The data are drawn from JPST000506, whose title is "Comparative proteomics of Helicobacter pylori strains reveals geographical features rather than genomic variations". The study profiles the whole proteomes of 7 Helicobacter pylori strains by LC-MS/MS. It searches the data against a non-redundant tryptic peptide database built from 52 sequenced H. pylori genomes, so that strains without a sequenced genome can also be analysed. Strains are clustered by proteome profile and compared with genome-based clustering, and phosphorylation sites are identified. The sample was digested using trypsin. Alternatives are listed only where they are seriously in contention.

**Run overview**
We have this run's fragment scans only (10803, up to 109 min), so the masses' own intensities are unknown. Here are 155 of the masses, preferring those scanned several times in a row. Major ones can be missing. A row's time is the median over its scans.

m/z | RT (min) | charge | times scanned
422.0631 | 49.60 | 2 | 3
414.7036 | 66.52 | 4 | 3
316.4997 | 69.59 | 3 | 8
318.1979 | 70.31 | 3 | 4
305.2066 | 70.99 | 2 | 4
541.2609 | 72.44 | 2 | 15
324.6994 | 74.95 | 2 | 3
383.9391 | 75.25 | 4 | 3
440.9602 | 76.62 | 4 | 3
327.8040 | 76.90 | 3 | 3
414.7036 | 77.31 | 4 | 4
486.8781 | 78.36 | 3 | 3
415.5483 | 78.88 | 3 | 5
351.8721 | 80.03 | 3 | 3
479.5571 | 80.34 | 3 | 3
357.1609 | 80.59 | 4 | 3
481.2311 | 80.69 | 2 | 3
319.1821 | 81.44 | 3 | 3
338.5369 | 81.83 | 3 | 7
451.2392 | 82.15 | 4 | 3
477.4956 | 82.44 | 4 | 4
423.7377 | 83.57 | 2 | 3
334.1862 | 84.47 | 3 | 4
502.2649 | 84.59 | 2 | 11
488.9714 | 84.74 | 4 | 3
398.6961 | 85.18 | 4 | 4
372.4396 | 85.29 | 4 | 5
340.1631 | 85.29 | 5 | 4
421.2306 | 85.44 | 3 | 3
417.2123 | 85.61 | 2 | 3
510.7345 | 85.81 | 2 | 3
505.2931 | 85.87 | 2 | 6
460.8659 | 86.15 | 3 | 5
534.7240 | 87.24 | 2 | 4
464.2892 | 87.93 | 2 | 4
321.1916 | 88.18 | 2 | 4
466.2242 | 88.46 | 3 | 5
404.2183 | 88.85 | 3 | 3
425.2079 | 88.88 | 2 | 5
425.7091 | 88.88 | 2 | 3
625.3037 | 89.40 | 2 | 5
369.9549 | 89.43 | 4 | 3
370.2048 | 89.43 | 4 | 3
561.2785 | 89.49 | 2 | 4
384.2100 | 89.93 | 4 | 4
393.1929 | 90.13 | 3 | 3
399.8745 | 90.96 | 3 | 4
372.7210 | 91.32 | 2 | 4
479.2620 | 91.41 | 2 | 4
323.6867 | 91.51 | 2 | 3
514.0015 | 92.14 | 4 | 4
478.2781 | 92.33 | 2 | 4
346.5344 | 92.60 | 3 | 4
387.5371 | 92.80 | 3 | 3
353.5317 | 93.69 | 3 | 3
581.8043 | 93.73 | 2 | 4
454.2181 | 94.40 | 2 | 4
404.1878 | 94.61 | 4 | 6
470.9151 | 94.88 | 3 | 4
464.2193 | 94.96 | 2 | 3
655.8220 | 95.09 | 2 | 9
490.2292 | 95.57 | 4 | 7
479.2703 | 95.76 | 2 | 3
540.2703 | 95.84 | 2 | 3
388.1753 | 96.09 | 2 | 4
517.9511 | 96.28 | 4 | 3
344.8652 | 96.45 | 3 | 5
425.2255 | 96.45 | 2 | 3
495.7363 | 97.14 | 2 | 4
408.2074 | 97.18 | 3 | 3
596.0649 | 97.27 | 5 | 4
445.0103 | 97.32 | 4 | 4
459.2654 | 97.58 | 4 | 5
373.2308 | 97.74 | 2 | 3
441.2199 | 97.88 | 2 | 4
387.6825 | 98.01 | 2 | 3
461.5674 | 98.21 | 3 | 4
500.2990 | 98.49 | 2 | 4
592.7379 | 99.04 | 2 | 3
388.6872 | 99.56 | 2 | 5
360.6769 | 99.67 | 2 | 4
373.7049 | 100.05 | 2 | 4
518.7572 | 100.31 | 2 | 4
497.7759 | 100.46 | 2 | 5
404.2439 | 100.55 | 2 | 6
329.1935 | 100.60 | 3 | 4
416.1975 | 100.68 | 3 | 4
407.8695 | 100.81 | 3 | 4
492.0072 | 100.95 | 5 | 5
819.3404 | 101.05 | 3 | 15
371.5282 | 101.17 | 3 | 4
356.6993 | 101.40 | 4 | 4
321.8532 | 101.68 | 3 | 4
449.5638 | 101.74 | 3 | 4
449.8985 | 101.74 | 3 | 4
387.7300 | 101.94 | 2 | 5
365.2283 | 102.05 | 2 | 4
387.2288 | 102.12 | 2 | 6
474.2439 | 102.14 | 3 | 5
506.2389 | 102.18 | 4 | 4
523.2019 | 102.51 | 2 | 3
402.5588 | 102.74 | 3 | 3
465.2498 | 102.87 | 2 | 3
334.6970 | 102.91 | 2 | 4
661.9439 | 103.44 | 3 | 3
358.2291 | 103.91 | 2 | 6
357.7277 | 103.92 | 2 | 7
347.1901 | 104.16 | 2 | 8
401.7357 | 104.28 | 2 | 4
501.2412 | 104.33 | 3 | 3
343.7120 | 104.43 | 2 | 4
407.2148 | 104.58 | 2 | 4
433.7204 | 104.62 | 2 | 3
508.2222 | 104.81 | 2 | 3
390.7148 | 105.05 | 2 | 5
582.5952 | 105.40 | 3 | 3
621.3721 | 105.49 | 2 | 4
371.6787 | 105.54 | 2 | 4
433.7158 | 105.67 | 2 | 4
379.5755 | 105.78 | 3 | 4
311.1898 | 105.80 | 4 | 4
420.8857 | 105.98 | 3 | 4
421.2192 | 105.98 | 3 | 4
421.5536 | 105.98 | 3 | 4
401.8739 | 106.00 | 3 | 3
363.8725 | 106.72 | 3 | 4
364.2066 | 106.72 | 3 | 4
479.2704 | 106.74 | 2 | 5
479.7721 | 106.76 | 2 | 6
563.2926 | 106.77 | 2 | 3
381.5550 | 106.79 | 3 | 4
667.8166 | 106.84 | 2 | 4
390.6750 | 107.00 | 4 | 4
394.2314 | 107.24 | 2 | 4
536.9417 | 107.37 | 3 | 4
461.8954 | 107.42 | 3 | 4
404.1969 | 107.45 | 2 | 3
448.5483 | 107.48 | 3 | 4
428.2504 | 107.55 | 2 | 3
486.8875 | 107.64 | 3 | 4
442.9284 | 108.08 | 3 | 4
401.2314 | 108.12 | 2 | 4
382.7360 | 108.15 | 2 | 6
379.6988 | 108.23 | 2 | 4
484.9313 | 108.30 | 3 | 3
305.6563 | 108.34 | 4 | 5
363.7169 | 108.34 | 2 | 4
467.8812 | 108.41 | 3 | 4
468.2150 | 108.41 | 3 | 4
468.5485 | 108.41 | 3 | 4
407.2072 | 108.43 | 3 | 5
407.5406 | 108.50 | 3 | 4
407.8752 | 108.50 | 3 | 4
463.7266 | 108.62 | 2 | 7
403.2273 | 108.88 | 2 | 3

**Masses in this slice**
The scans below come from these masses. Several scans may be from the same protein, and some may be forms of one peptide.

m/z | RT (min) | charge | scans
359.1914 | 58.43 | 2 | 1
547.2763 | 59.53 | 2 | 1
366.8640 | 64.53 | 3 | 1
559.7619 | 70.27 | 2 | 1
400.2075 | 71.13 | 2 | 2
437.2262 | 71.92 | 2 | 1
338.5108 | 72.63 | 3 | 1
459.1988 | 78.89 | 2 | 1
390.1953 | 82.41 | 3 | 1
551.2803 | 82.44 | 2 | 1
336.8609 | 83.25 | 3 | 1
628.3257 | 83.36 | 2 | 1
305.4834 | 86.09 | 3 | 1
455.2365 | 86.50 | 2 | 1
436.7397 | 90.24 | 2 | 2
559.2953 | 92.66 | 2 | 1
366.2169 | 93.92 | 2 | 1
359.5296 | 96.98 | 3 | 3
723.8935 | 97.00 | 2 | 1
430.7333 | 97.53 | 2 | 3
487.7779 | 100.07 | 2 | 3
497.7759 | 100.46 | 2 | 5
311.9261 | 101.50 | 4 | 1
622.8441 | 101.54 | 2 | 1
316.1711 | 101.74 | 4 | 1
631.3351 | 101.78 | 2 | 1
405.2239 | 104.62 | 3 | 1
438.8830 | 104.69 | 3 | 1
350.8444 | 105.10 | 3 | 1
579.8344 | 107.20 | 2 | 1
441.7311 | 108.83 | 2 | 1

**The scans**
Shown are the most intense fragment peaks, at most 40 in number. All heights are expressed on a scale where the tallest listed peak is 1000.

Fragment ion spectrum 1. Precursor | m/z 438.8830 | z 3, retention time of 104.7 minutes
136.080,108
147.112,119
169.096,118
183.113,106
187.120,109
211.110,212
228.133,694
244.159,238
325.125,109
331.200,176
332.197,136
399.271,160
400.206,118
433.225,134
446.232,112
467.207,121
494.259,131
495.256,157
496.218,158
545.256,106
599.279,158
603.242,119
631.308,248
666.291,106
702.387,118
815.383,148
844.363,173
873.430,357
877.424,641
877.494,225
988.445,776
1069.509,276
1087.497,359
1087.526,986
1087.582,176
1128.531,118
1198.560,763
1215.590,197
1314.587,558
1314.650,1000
Candidate peptides: {"VQVDGNAHYSPK": "near certain"}
Assignments:
- 1087.526: y10
- 988.445: y9
- 1198.560: y11-NH3
- 228.133: b2
- 873.430: y8
- 1069.509: y10-H2O
- 631.308: y5
- 211.110: b2-NH3
- 1215.590: y11
- 331.200: y3
- 599.279: y11-H2O++
- 494.259: y4
- 147.112: y1

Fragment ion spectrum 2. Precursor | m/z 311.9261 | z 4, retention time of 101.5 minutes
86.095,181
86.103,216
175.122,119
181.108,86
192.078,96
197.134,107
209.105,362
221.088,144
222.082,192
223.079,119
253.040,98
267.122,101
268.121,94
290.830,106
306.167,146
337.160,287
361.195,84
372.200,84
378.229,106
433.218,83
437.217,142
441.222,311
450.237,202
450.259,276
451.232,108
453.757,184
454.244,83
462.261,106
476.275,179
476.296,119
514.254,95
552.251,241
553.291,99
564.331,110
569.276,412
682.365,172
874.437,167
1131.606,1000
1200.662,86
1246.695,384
Candidate peptides: {"IAHQLLQEHR": "near certain"}
Assignments:
- 1131.606: y9
- 569.276: y4
- 441.222: y3
- 552.251: y4-NH3
- 86.095: immonium L/I
- 682.365: y5
- 175.122: y1
- 462.261: y7++
- 433.218: b4-NH3

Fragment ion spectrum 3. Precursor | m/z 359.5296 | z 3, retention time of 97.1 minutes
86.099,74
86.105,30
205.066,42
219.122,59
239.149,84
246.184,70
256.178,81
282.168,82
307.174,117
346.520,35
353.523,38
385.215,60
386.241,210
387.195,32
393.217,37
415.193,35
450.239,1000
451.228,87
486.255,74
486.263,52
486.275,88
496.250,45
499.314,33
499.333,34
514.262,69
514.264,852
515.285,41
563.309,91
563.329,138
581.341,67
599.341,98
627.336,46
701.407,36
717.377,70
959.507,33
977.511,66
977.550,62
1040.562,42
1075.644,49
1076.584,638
Candidate peptides: {"VREELGM[+15.9949]VK": "near certain"}
Assignments:
- 450.239: y4
- 1076.584: precursor
- 386.241: y4-CH4SO
- 563.329: y5
- 239.149: b2-NH3
- 282.168: y5++
- 256.178: b2
- 86.099: immonium L/I
- 246.184: y2
- 514.262: b4
- 977.511: y8
- 385.215: b3
- 627.336: b5
- 496.250: b4-H2O
- 353.523: precursor-H2O+++
- 393.217: y3
- 415.193: int REE
- 959.507: y8-H2O

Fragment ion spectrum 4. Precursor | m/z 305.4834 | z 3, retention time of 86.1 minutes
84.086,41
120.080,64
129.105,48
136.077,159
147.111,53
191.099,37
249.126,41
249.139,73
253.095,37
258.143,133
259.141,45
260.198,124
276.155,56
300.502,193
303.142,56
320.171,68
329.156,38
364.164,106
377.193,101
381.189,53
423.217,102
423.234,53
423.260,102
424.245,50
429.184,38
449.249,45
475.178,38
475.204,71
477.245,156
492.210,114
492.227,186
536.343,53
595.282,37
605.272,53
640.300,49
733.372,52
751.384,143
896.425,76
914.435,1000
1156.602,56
Candidate peptides: {"YRGDFEK": "near certain"}
Assignments:
- 914.435: precursor
- 492.227: b4
- 136.077: immonium Y
- 751.384: y6
- 258.143: y2-H2O
- 423.217: y3
- 377.193: b3
- 320.171: b2
- 120.080: immonium F
- 276.155: y2
- 303.142: b2-NH3
- 147.111: y1
- 733.372: y6-H2O
- 329.156: int RGD
- 595.282: y5

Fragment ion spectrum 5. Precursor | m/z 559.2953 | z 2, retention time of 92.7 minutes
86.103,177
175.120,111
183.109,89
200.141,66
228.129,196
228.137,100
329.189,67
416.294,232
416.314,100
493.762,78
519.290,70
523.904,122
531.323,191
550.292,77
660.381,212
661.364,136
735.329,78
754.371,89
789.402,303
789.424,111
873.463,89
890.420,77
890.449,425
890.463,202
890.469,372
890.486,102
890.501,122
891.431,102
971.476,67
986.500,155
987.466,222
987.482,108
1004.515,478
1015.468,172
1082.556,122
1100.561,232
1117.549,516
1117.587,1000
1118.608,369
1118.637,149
Candidate peptides: {"INTEEDIKR": "near certain"}
Assignments:
- 1004.515: y8
- 789.402: y6
- 416.294: y3
- 660.381: y5
- 890.463: y7
- 531.323: y4
- 986.500: y8-H2O
- 175.120: y1
- 987.482: y8-NH3
- 228.137: b2
- 493.762: y8-H2O++
- 550.292: precursor-H2O++
- 329.189: b3
- 200.141: a2

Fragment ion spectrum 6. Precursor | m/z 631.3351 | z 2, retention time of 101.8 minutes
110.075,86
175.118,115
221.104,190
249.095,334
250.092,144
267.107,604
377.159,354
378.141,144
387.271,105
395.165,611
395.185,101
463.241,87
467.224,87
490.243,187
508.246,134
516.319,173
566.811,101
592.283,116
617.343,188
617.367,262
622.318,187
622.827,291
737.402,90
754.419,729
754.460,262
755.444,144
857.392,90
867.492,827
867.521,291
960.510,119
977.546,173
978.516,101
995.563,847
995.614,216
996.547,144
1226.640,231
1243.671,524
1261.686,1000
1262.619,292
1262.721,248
Candidate peptides: {"EHQIHTEVLR": "near certain"}
Assignments:
- 995.563: y8
- 867.492: y7
- 754.419: y6
- 395.165: b3
- 267.107: b2
- 377.159: b3-H2O
- 249.095: b2-H2O
- 622.827: precursor-NH3++
- 617.367: y5
- 490.243: b4-H2O
- 622.318: precursor-H2O++
- 977.546: y8-H2O
- 516.319: y4
- 378.141: b3-NH3
- 508.246: b4
- 175.118: y1
- 387.271: y3
- 566.811: y9++
- 737.402: y6-NH3
- 857.392: b7-H2O
- 467.224: int HTEV

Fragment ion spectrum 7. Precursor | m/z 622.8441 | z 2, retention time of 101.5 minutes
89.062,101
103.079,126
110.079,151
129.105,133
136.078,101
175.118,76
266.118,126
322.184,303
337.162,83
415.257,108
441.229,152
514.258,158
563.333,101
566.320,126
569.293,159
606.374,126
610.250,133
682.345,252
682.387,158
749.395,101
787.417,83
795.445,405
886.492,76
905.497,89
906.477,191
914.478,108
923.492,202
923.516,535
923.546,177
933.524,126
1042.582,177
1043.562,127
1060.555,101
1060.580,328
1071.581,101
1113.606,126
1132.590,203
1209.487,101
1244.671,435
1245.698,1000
Candidate peptides: {"IAHQLLQEHR": "near certain"}
Assignments:
- 923.516: y7
- 795.445: y6
- 322.184: b3
- 906.477: y7-NH3
- 441.229: y3
- 933.524: b8
- 1113.606: y9-H2O
- 563.333: b5
- 1060.555: y8
- 905.497: y7-H2O
- 337.162: int AHQ
- 175.118: y1

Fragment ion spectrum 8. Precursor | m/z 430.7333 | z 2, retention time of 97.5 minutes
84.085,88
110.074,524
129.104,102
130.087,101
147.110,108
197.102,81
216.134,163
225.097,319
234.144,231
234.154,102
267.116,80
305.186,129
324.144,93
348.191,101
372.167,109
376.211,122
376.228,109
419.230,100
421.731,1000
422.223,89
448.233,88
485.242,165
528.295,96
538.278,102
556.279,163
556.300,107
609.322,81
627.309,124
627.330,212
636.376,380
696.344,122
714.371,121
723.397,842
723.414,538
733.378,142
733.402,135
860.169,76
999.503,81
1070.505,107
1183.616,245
Candidate peptides: {"HSFLAASK": "near certain"}
Assignments:
- 421.731: precursor-H2O++
- 723.397: y7
- 110.074: immonium H
- 636.376: y6
- 225.097: b2
- 234.144: y2
- 627.330: b6
- 485.242: b4
- 556.279: b5
- 216.134: y2-H2O
- 305.186: y3
- 696.344: b7-H2O
- 714.371: b7
- 372.167: b3
- 147.110: y1
- 538.278: b5-H2O
- 130.087: y1-NH3
- 348.191: int SFL
- 419.230: int SFLA
- 528.295: a5
- 422.223: precursor-NH3++
- 197.102: a2
- 609.322: b6-H2O

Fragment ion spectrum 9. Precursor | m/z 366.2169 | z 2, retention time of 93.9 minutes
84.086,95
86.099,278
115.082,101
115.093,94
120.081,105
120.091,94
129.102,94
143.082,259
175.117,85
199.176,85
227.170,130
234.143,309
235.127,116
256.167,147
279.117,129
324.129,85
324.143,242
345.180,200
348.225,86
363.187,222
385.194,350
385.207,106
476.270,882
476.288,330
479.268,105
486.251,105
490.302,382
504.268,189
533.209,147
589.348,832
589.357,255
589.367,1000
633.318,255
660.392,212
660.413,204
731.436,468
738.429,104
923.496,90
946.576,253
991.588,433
Candidate peptides: {"AAILESK": "near certain"}
Assignments:
- 476.270: y4
- 234.143: y2
- 143.082: b2
- 589.357: y5
- 363.187: y3
- 660.392: y6
- 345.180: y3-H2O
- 256.167: b3
- 129.102: y1-H2O

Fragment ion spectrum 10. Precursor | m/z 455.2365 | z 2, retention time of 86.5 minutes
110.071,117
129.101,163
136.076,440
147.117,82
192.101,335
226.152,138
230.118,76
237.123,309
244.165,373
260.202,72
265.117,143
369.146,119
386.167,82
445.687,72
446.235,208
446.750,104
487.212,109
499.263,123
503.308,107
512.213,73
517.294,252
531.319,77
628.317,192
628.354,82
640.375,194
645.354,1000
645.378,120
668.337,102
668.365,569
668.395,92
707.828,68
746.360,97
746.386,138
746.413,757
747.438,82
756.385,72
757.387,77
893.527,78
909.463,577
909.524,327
Candidate peptides: {"YTQEQIK": "very likely"}
Assignments:
- 645.354: y5
- 746.413: y6
- 909.463: precursor
- 136.076: immonium Y
- 237.123: a2
- 517.294: y4
- 446.235: precursor-H2O++
- 129.101: y1-H2O
- 265.117: b2
- 487.212: int TQEQ
- 386.167: int QEQ
- 260.202: y2

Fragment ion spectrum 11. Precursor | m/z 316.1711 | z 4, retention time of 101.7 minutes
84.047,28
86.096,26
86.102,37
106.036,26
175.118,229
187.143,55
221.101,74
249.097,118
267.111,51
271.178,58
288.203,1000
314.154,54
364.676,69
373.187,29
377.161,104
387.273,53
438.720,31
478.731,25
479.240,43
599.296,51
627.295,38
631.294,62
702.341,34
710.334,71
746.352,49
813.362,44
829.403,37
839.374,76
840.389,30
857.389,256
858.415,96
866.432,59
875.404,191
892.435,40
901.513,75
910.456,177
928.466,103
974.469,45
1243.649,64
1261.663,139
The same neutral mass as scan 6, at another charge and at about the same time. Shared peaks include scan 6's b2, y1 and y3.
Candidate peptides: {"EHQIHTEVLR": "near certain"}
Assignments:
- 288.203: y2
- 857.389: b7-H2O
- 175.118: y1
- 875.404: b7
- 1261.663: precursor
- 249.097: b2-H2O
- 377.161: b3-H2O
- 364.676: b6-H2O++
- 271.178: y2-NH3
- 314.154: b5-H2O++
- 387.273: y3
- 267.111: b2
- 746.352: b6
- 974.469: b8
- 627.295: b5-H2O
- 86.096: immonium L/I
- 478.731: b8-H2O++

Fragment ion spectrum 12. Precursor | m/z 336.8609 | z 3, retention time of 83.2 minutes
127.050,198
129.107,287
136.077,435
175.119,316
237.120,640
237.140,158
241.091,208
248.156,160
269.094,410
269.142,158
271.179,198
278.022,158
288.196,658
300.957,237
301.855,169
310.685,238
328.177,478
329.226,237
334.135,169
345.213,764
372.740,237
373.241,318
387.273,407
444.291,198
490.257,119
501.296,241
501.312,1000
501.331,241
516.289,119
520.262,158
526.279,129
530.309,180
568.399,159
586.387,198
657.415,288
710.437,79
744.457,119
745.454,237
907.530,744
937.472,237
Candidate peptides: {"TYSAIKPTK": "very likely"}
Assignments:
- 345.213: y3
- 907.530: y8
- 237.120: a2
- 136.077: immonium Y
- 372.740: y7++
- 586.387: y5
- 334.135: b3-H2O
- 248.156: y2
- 744.457: y7

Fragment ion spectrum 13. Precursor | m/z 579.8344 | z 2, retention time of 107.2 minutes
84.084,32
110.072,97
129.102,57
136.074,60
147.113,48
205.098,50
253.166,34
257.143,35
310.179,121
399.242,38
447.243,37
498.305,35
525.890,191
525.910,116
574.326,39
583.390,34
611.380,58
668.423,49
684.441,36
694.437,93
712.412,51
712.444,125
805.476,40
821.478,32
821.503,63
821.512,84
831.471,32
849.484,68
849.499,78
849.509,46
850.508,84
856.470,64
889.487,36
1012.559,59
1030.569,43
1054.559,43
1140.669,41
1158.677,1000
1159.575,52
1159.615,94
Candidate peptides: {"LREVITHYK": "near certain"}
Assignments:
- 1158.677: precursor
- 712.444: b6
- 310.179: y2
- 110.072: immonium H
- 694.437: b6-H2O
- 850.508: b7 iso1
- 849.499: b7
- 821.503: a7
- 136.074: immonium Y
- 1012.559: b8
- 611.380: b5
- 129.102: y1-H2O
- 147.113: y1
- 399.242: b3
- 447.243: y3
- 889.487: y7
- 684.441: a6
- 498.305: b4
- 253.166: b2-NH3
- 831.471: b7-H2O

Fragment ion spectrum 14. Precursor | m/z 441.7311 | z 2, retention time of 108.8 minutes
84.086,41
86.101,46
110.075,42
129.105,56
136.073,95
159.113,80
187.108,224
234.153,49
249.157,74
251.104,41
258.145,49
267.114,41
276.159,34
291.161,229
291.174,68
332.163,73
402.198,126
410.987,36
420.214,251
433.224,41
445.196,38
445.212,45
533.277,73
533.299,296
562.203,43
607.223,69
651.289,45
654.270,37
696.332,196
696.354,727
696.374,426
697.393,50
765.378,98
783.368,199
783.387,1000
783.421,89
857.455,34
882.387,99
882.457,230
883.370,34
Candidate peptides: {"VSYIEGSK": "near certain"}
Assignments:
- 783.387: y7
- 696.354: y6
- 533.299: y5
- 420.214: y4
- 882.457: precursor
- 291.161: y3
- 187.108: b2
- 402.198: y4-H2O
- 765.378: y7-H2O
- 136.073: immonium Y
- 159.113: a2
- 332.163: b3-H2O
- 258.145: y5-H2O++
- 433.224: precursor-NH3++
- 251.104: int SY

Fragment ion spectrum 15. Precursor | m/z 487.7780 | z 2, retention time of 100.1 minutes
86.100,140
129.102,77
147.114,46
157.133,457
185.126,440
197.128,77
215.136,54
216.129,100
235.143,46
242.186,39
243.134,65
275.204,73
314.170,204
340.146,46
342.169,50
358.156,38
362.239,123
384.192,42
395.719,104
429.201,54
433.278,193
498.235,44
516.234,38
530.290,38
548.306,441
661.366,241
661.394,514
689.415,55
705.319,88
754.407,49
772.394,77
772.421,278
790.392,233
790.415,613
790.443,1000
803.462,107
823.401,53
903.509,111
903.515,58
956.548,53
Candidate peptides: {"ALEIDASKK": "near certain"}
Assignments:
- 790.443: y7
- 661.394: y6
- 157.133: a2
- 548.306: y5
- 185.126: b2
- 772.421: y7-H2O
- 314.170: b3
- 433.278: y4
- 362.239: y3
- 395.719: y7++
- 129.102: y1-H2O
- 275.204: y2
- 243.134: int LE
- 903.515: y8
- 429.201: int EIDA
- 147.114: y1
- 530.290: y5-H2O

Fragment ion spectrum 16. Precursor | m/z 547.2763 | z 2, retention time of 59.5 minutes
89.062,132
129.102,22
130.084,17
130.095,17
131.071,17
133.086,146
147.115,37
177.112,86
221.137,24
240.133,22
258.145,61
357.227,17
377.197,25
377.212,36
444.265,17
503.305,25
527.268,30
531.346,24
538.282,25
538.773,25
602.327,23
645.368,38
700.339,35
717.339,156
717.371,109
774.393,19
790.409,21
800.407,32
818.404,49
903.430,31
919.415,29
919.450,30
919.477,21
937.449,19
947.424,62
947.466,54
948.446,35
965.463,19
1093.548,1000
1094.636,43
Candidate peptides: {"RSISGTDTEK": "near certain"}
Assignments:
- 1093.548: precursor
- 717.339: b7
- 258.145: y2-H2O
- 818.404: b8
- 147.115: y1
- 700.339: b7-NH3
- 919.450: y9-H2O
- 377.197: y3
- 538.282: precursor-H2O++
- 538.773: precursor-NH3++
- 602.327: b6
- 129.102: y1-H2O
- 790.409: a8
- 937.449: y9
- 130.084: y1-NH3
- 357.227: b3
- 444.265: b4

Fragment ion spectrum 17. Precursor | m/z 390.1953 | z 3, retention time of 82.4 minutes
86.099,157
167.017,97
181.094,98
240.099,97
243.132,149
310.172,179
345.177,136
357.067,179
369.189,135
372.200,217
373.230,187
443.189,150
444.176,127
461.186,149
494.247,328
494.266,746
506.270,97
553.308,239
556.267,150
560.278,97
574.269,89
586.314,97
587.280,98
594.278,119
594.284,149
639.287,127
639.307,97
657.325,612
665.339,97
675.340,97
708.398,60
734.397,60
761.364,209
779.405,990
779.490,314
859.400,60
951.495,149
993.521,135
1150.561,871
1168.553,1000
Candidate peptides: unknown

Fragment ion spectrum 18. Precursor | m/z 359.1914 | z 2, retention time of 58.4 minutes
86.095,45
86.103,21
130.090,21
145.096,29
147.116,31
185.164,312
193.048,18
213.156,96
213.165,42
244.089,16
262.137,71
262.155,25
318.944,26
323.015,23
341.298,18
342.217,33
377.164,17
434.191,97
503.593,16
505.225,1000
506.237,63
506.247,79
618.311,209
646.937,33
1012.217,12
Candidate peptides: {"VIAGDDK": "near certain"}
Assignments:
- 505.225: y5
- 185.164: a2
- 618.311: y6
- 434.191: y4
- 213.156: b2
- 262.137: y2
- 86.095: immonium L/I
- 377.164: y3

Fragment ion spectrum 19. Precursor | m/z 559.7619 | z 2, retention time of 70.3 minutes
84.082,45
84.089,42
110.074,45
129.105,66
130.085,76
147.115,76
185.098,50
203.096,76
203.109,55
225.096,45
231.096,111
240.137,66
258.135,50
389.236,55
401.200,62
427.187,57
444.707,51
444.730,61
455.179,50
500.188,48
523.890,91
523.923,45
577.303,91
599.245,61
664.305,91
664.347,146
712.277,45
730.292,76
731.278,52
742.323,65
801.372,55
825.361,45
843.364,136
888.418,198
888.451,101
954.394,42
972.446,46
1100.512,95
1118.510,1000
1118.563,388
Candidate peptides: {"TESHSGMLEK": "toss-up", "TESHSGMIEK": "toss-up"}
Assignments (top candidate):
- 1118.510: precursor
- 888.418: y8
- 843.364: b8
- 231.096: b2
- 577.303: y5
- 130.085: y1-NH3
- 147.115: y1
- 730.292: b7
- 401.200: y7++
- 599.245: b6
- 389.236: y3
- 84.082: immonium K-NH3
- 110.074: immonium H
- 712.277: b7-H2O
- 825.361: b8-H2O
- 954.394: b9-H2O

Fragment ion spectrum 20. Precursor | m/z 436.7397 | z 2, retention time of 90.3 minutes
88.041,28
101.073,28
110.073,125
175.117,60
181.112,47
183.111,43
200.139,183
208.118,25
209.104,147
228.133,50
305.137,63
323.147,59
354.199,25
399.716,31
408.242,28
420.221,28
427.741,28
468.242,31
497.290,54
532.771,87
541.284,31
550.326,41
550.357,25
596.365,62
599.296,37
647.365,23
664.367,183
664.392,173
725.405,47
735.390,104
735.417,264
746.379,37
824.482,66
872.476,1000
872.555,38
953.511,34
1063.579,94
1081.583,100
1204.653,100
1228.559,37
Candidate peptides: {"HANIYVR": "near certain"}
Assignments:
- 872.476: precursor
- 735.417: y6
- 664.367: y5
- 209.104: b2
- 110.073: immonium H
- 305.137: b3-H2O
- 175.117: y1
- 323.147: b3
- 181.112: a2
- 550.326: y4
- 599.296: b5
- 427.741: precursor-H2O++
- 420.221: y3-NH3

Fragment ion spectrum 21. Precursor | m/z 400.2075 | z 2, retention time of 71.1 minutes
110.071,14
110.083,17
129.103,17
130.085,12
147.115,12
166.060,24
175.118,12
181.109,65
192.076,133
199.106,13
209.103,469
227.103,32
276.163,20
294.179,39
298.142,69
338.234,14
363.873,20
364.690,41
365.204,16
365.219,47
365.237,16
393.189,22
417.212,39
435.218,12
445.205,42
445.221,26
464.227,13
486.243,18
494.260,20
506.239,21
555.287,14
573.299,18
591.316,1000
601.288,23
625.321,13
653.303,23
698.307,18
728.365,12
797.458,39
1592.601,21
Candidate peptides: {"AHPEAFK": "near certain"}
Assignments:
- 591.316: y5
- 209.103: b2
- 298.142: int PEA
- 181.109: a2
- 365.219: y3
- 445.205: int PEAF
- 364.690: y6++
- 294.179: y2
- 227.103: int PE
- 653.303: b6
- 506.239: b5
- 494.260: y4
- 573.299: y5-H2O
- 129.103: y1-H2O
- 110.071: immonium H
- 199.106: int PE-CO
- 728.365: y6
- 130.085: y1-NH3
- 147.115: y1

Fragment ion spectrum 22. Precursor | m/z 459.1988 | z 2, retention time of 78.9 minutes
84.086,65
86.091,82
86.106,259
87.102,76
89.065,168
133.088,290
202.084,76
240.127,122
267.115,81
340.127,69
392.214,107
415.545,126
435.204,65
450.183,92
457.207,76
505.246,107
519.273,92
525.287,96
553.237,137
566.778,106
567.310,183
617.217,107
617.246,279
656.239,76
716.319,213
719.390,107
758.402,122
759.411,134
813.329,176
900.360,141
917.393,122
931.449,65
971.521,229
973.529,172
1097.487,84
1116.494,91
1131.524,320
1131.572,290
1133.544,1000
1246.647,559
Candidate peptides: {"NSVC[+57.0215]M[+15.9949]YK": "very likely"}
Assignments:
- 617.246: y4
- 716.319: y5
- 450.183: precursor-H2O++
- 202.084: b2
- 457.207: y3

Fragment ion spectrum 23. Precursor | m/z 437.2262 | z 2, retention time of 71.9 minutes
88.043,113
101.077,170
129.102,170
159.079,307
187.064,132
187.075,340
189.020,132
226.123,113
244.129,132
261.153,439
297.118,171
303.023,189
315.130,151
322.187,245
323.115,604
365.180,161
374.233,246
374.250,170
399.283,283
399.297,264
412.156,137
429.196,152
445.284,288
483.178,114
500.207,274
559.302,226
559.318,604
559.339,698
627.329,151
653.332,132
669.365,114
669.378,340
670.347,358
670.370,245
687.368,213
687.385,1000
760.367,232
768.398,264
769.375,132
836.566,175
Candidate peptides: {"DAQNALNK": "very likely"}
Assignments:
- 687.385: y6
- 559.318: y5
- 261.153: y2
- 670.347: y6-NH3
- 187.075: b2
- 159.079: a2
- 445.284: y4
- 500.207: b5
- 374.233: y3
- 297.118: b3-H2O
- 129.102: y1-H2O
- 315.130: b3
- 244.129: y2-NH3
- 483.178: b5-NH3

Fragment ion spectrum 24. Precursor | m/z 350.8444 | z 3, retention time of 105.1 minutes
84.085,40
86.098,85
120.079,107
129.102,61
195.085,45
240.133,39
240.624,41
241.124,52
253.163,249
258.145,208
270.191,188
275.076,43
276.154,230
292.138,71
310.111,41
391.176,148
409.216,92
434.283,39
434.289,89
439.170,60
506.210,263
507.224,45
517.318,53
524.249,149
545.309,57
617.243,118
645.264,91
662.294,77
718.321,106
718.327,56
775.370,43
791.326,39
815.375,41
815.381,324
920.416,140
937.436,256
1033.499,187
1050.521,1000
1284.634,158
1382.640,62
Candidate peptides: {"IRFQDDEK": "near certain"}
Assignments:
- 1050.521: precursor
- 506.210: y4
- 937.436: y7
- 253.163: b2-NH3
- 276.154: y2
- 258.145: y2-H2O
- 270.191: b2
- 391.176: y3
- 920.416: y7-NH3
- 617.243: y5-NH3
- 120.079: immonium F
- 86.098: immonium L/I
- 129.102: y1-H2O
- 545.309: b4
- 775.370: b6

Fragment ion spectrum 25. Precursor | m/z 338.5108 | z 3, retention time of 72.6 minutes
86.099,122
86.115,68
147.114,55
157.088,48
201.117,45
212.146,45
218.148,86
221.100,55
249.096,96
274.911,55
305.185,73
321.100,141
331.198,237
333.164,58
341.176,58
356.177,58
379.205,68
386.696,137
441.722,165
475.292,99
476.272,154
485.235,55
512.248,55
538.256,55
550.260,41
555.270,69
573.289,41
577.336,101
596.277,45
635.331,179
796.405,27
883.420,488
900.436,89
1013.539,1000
Candidate peptides: {"IQHC[+57.0215]GLSAK": "near certain"}
Assignments:
- 883.420: y8-NH3
- 441.722: y8-H2O++
- 386.696: y7++
- 475.292: y5
- 900.436: y8
- 305.185: y3
- 147.114: y1

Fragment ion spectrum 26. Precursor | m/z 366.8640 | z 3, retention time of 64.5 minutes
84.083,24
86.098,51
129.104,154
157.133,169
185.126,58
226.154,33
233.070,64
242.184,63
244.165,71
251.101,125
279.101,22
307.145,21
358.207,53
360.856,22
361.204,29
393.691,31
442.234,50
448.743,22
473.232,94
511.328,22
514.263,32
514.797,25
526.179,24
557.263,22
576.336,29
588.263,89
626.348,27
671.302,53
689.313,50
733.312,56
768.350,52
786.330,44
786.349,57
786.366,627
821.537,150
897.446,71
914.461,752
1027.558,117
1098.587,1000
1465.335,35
Candidate peptides: {"AIKPTDDNPK": "near certain"}
Assignments:
- 1098.587: precursor
- 914.461: y8
- 786.366: y7
- 157.133: a2
- 129.104: y1-H2O
- 1027.558: y9
- 473.232: y4
- 588.263: y5
- 897.446: y8-NH3
- 244.165: y2
- 242.184: int IK
- 185.126: b2
- 358.207: y3
- 671.302: y6-H2O
- 768.350: y7-H2O
- 86.098: immonium L/I
- 689.313: y6
- 442.234: int KPTD
- 226.154: y2-H2O
- 393.691: y7++
- 626.348: b6
- 360.856: precursor-H2O+++
- 511.328: b5

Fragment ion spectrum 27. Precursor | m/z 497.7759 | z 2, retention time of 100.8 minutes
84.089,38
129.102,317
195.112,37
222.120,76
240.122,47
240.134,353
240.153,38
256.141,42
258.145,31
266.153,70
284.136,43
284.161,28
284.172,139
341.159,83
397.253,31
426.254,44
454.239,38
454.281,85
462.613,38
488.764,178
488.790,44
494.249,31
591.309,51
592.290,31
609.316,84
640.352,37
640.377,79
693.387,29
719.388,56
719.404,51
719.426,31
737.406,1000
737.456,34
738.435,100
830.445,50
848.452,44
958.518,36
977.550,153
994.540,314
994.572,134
Candidate peptides: {"EKPWGIHK": "near certain"}
Assignments:
- 737.406: y6
- 240.134: b2-H2O
- 129.102: y1-H2O
- 488.764: precursor-H2O++
- 284.172: y2
- 454.281: y4
- 341.159: int PWG
- 830.445: b7-H2O
- 848.452: b7
- 640.352: y5
- 494.249: int WGIH
- 258.145: b2
- 397.253: y3

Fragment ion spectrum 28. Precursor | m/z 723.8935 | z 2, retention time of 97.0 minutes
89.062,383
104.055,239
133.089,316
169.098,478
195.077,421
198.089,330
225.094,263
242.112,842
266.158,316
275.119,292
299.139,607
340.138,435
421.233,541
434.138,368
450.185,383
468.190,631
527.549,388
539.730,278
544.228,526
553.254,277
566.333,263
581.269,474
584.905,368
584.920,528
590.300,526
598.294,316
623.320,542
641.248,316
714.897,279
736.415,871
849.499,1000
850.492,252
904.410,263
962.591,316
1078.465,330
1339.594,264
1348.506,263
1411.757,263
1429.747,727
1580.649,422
Candidate peptides: {"QNNQIIITTHHK": "very likely"}
Assignments:
- 849.499: y7
- 736.415: y6
- 468.190: b4-NH3
- 623.320: y5
- 421.233: y3
- 581.269: b5-NH3
- 598.294: b5
- 962.591: y8
- 714.897: precursor-H2O++
- 225.094: b2-H2O

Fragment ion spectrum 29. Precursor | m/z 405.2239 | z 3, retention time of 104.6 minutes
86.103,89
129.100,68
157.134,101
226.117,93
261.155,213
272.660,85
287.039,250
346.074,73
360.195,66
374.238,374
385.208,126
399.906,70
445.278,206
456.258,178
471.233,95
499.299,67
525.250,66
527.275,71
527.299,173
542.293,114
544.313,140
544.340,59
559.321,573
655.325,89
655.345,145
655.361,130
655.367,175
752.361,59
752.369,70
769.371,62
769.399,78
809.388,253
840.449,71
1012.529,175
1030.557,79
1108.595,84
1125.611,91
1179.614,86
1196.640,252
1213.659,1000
Compared with scan 23, this peptide measures about 340.21 Da heavier. Recurring here: scan 23's y2, y3, y4 and y5. Moved by the same mass: that scan's b2 to 527.299 (b5 here), b3 to 655.345 (b6 here).
Candidate peptides: {"AIRDAQNALNK": "near certain"}
Assignments:
- 559.321: y5
- 374.238: y3
- 261.155: y2
- 445.278: y4
- 456.258: b4
- 1012.529: y9-NH3
- 527.299: b5
- 655.345: b6
- 385.208: b7++
- 542.293: y5-NH3
- 157.134: a2
- 471.233: int RDAQ
- 1125.611: y10-NH3
- 769.399: b7
- 752.369: b7-NH3
- 499.299: a5

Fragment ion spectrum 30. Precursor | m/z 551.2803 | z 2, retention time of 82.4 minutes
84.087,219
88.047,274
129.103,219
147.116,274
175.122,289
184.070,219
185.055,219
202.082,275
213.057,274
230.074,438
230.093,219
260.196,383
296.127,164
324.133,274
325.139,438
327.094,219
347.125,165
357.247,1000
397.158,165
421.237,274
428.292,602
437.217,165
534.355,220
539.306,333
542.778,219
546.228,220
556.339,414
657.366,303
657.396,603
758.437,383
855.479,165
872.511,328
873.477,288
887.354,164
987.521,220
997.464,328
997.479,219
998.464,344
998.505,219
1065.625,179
Candidate peptides: {"NDNTTQAPLK": "near certain"}
Assignments:
- 357.247: y3
- 657.396: y6
- 428.292: y4
- 230.074: b2
- 556.339: y5
- 260.196: y2
- 758.437: y7
- 202.082: a2
- 987.521: y9
- 129.103: y1-H2O
- 327.094: b3-NH3

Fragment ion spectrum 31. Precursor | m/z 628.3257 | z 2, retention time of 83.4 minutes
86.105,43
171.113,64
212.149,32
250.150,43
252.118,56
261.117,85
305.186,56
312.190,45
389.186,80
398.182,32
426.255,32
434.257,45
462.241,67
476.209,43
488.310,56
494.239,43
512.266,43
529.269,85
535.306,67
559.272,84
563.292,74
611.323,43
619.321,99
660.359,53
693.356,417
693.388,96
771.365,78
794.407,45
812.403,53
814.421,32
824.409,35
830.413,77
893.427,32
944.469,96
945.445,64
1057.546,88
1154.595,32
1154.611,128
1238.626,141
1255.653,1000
Candidate peptides: {"TPINHPYQSAK": "near certain"}
Assignments:
- 693.356: y6
- 619.321: precursor-H2O++
- 944.469: y8
- 1057.546: y9
- 529.269: y9++
- 830.413: y7
- 563.292: b5
- 171.113: a2
- 305.186: y3
- 660.359: b6
- 812.403: y7-H2O
- 312.190: b3
- 398.182: int HPY
- 1154.595: y10

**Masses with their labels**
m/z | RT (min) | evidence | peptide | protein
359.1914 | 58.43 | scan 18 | VIAGDDK | rplX
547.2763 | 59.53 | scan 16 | RSISGTDTEK | lpp20
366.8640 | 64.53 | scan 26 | AIKPTDDNPK | rplX
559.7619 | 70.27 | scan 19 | TESHSGMLEK (I or L uncertain) | NAD(P)/FAD-dependent oxidoreductase (A0AAW8XE08)
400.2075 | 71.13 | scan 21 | AHPEAFK | ABC transporter substrate-binding protein (A0AAE7TS00)
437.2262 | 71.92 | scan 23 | DAQNALNK | oipA
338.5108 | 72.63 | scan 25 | IQHC[+57.0215]GLSAK | Chaperone protein ClpB (A0AAW8XIA8)
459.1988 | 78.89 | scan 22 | NSVC[+57.0215]M[+15.9949]YK | Poly E-rich protein (A0ABD4B6V6)
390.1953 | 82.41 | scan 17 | not assigned | -
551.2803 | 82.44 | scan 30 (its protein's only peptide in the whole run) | NDNTTQAPLK | Outer membrane protein (A0ABD6QX33) (rests on one peptide)
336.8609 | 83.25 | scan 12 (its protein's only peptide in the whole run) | TYSAIKPTK | M23 family metallopeptidase (A0AAW8XGP6) (rests on one peptide)
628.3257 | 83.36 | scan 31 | TPINHPYQSAK | pheT
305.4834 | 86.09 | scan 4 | YRGDFEK | Chaperone protein ClpB (A0AAW8XIA8)
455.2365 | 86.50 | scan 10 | YTQEQIK | Acetone carboxylase subunit gamma (A0A2T6SBR8)
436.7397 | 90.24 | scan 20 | HANIYVR | Acetone carboxylase subunit gamma (A0A2T6SBR8)
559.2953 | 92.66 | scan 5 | INTEEDIKR | nrdA
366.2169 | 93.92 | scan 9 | AAILESK | a variant or close relative of pheT
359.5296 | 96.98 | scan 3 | VREELGM[+15.9949]VK | lpp20
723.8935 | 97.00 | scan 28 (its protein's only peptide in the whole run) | QNNQIIITTHHK | mutS2 (rests on one peptide)
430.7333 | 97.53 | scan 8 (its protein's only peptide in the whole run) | HSFLAASK | flgR (rests on one peptide)
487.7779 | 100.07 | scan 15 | ALEIDASKK | ABC transporter substrate-binding protein (A0AAE7TS00)
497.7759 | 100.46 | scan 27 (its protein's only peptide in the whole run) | EKPWGIHK | Outer membrane beta-barrel protein HofC (A0A438TN65) (rests on one peptide)
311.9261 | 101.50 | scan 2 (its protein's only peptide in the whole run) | IAHQLLQEHR | coaE (rests on one peptide)
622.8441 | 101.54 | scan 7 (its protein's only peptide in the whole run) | IAHQLLQEHR | coaE (rests on one peptide)
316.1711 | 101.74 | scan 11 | EHQIHTEVLR | queA
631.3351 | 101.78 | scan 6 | EHQIHTEVLR | queA
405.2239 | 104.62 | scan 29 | AIRDAQNALNK | oipA
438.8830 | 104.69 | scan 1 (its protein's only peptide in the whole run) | VQVDGNAHYSPK | YhdP central domain-containing protein (A0A496H5P5) (rests on one peptide)
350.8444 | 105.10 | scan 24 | IRFQDDEK | ffh
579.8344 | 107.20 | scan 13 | LREVITHYK | serS
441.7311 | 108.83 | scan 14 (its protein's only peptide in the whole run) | VSYIEGSK | ispDF (rests on one peptide)

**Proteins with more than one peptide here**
- Scans 3 and 16: 2 peptides of LPP20 lipoprotein (lpp20, P0A0V0). These scans cover residues 119-128 and 166-174 of its 175 residues.
- Scans 4 and 25: 2 peptides of Chaperone protein ClpB (RGC53_04475, A0AAW8XIA8). These scans cover residues 249-255 and 464-472 of its 741 residues.
- Scans 9 and 31: 2 peptides of Phenylalanine--tRNA ligase beta subunit (pheT, P56145) or of its close relatives.
- Scans 10 and 20: 2 peptides of Acetone carboxylase subunit gamma (DB721_02825, A0A2T6SBR8). These scans cover residues 6-12 and 92-98 of its 168 residues.
- Scans 15 and 21: 2 peptides of ABC transporter substrate-binding protein (HG562_07875, A0AAE7TS00). These scans cover residues 159-167 and 298-304 of its 333 residues.
- Scans 18 and 26: 2 peptides of Large ribosomal subunit protein uL24 (rplX, P56049). These scans cover residues 13-19 and 46-55 of its 73 residues.
- Scans 23 and 29: 2 peptides of Outer inflammatory protein (oipA, A0A387K2A4). These scans cover residues 69-79 of its 304 residues.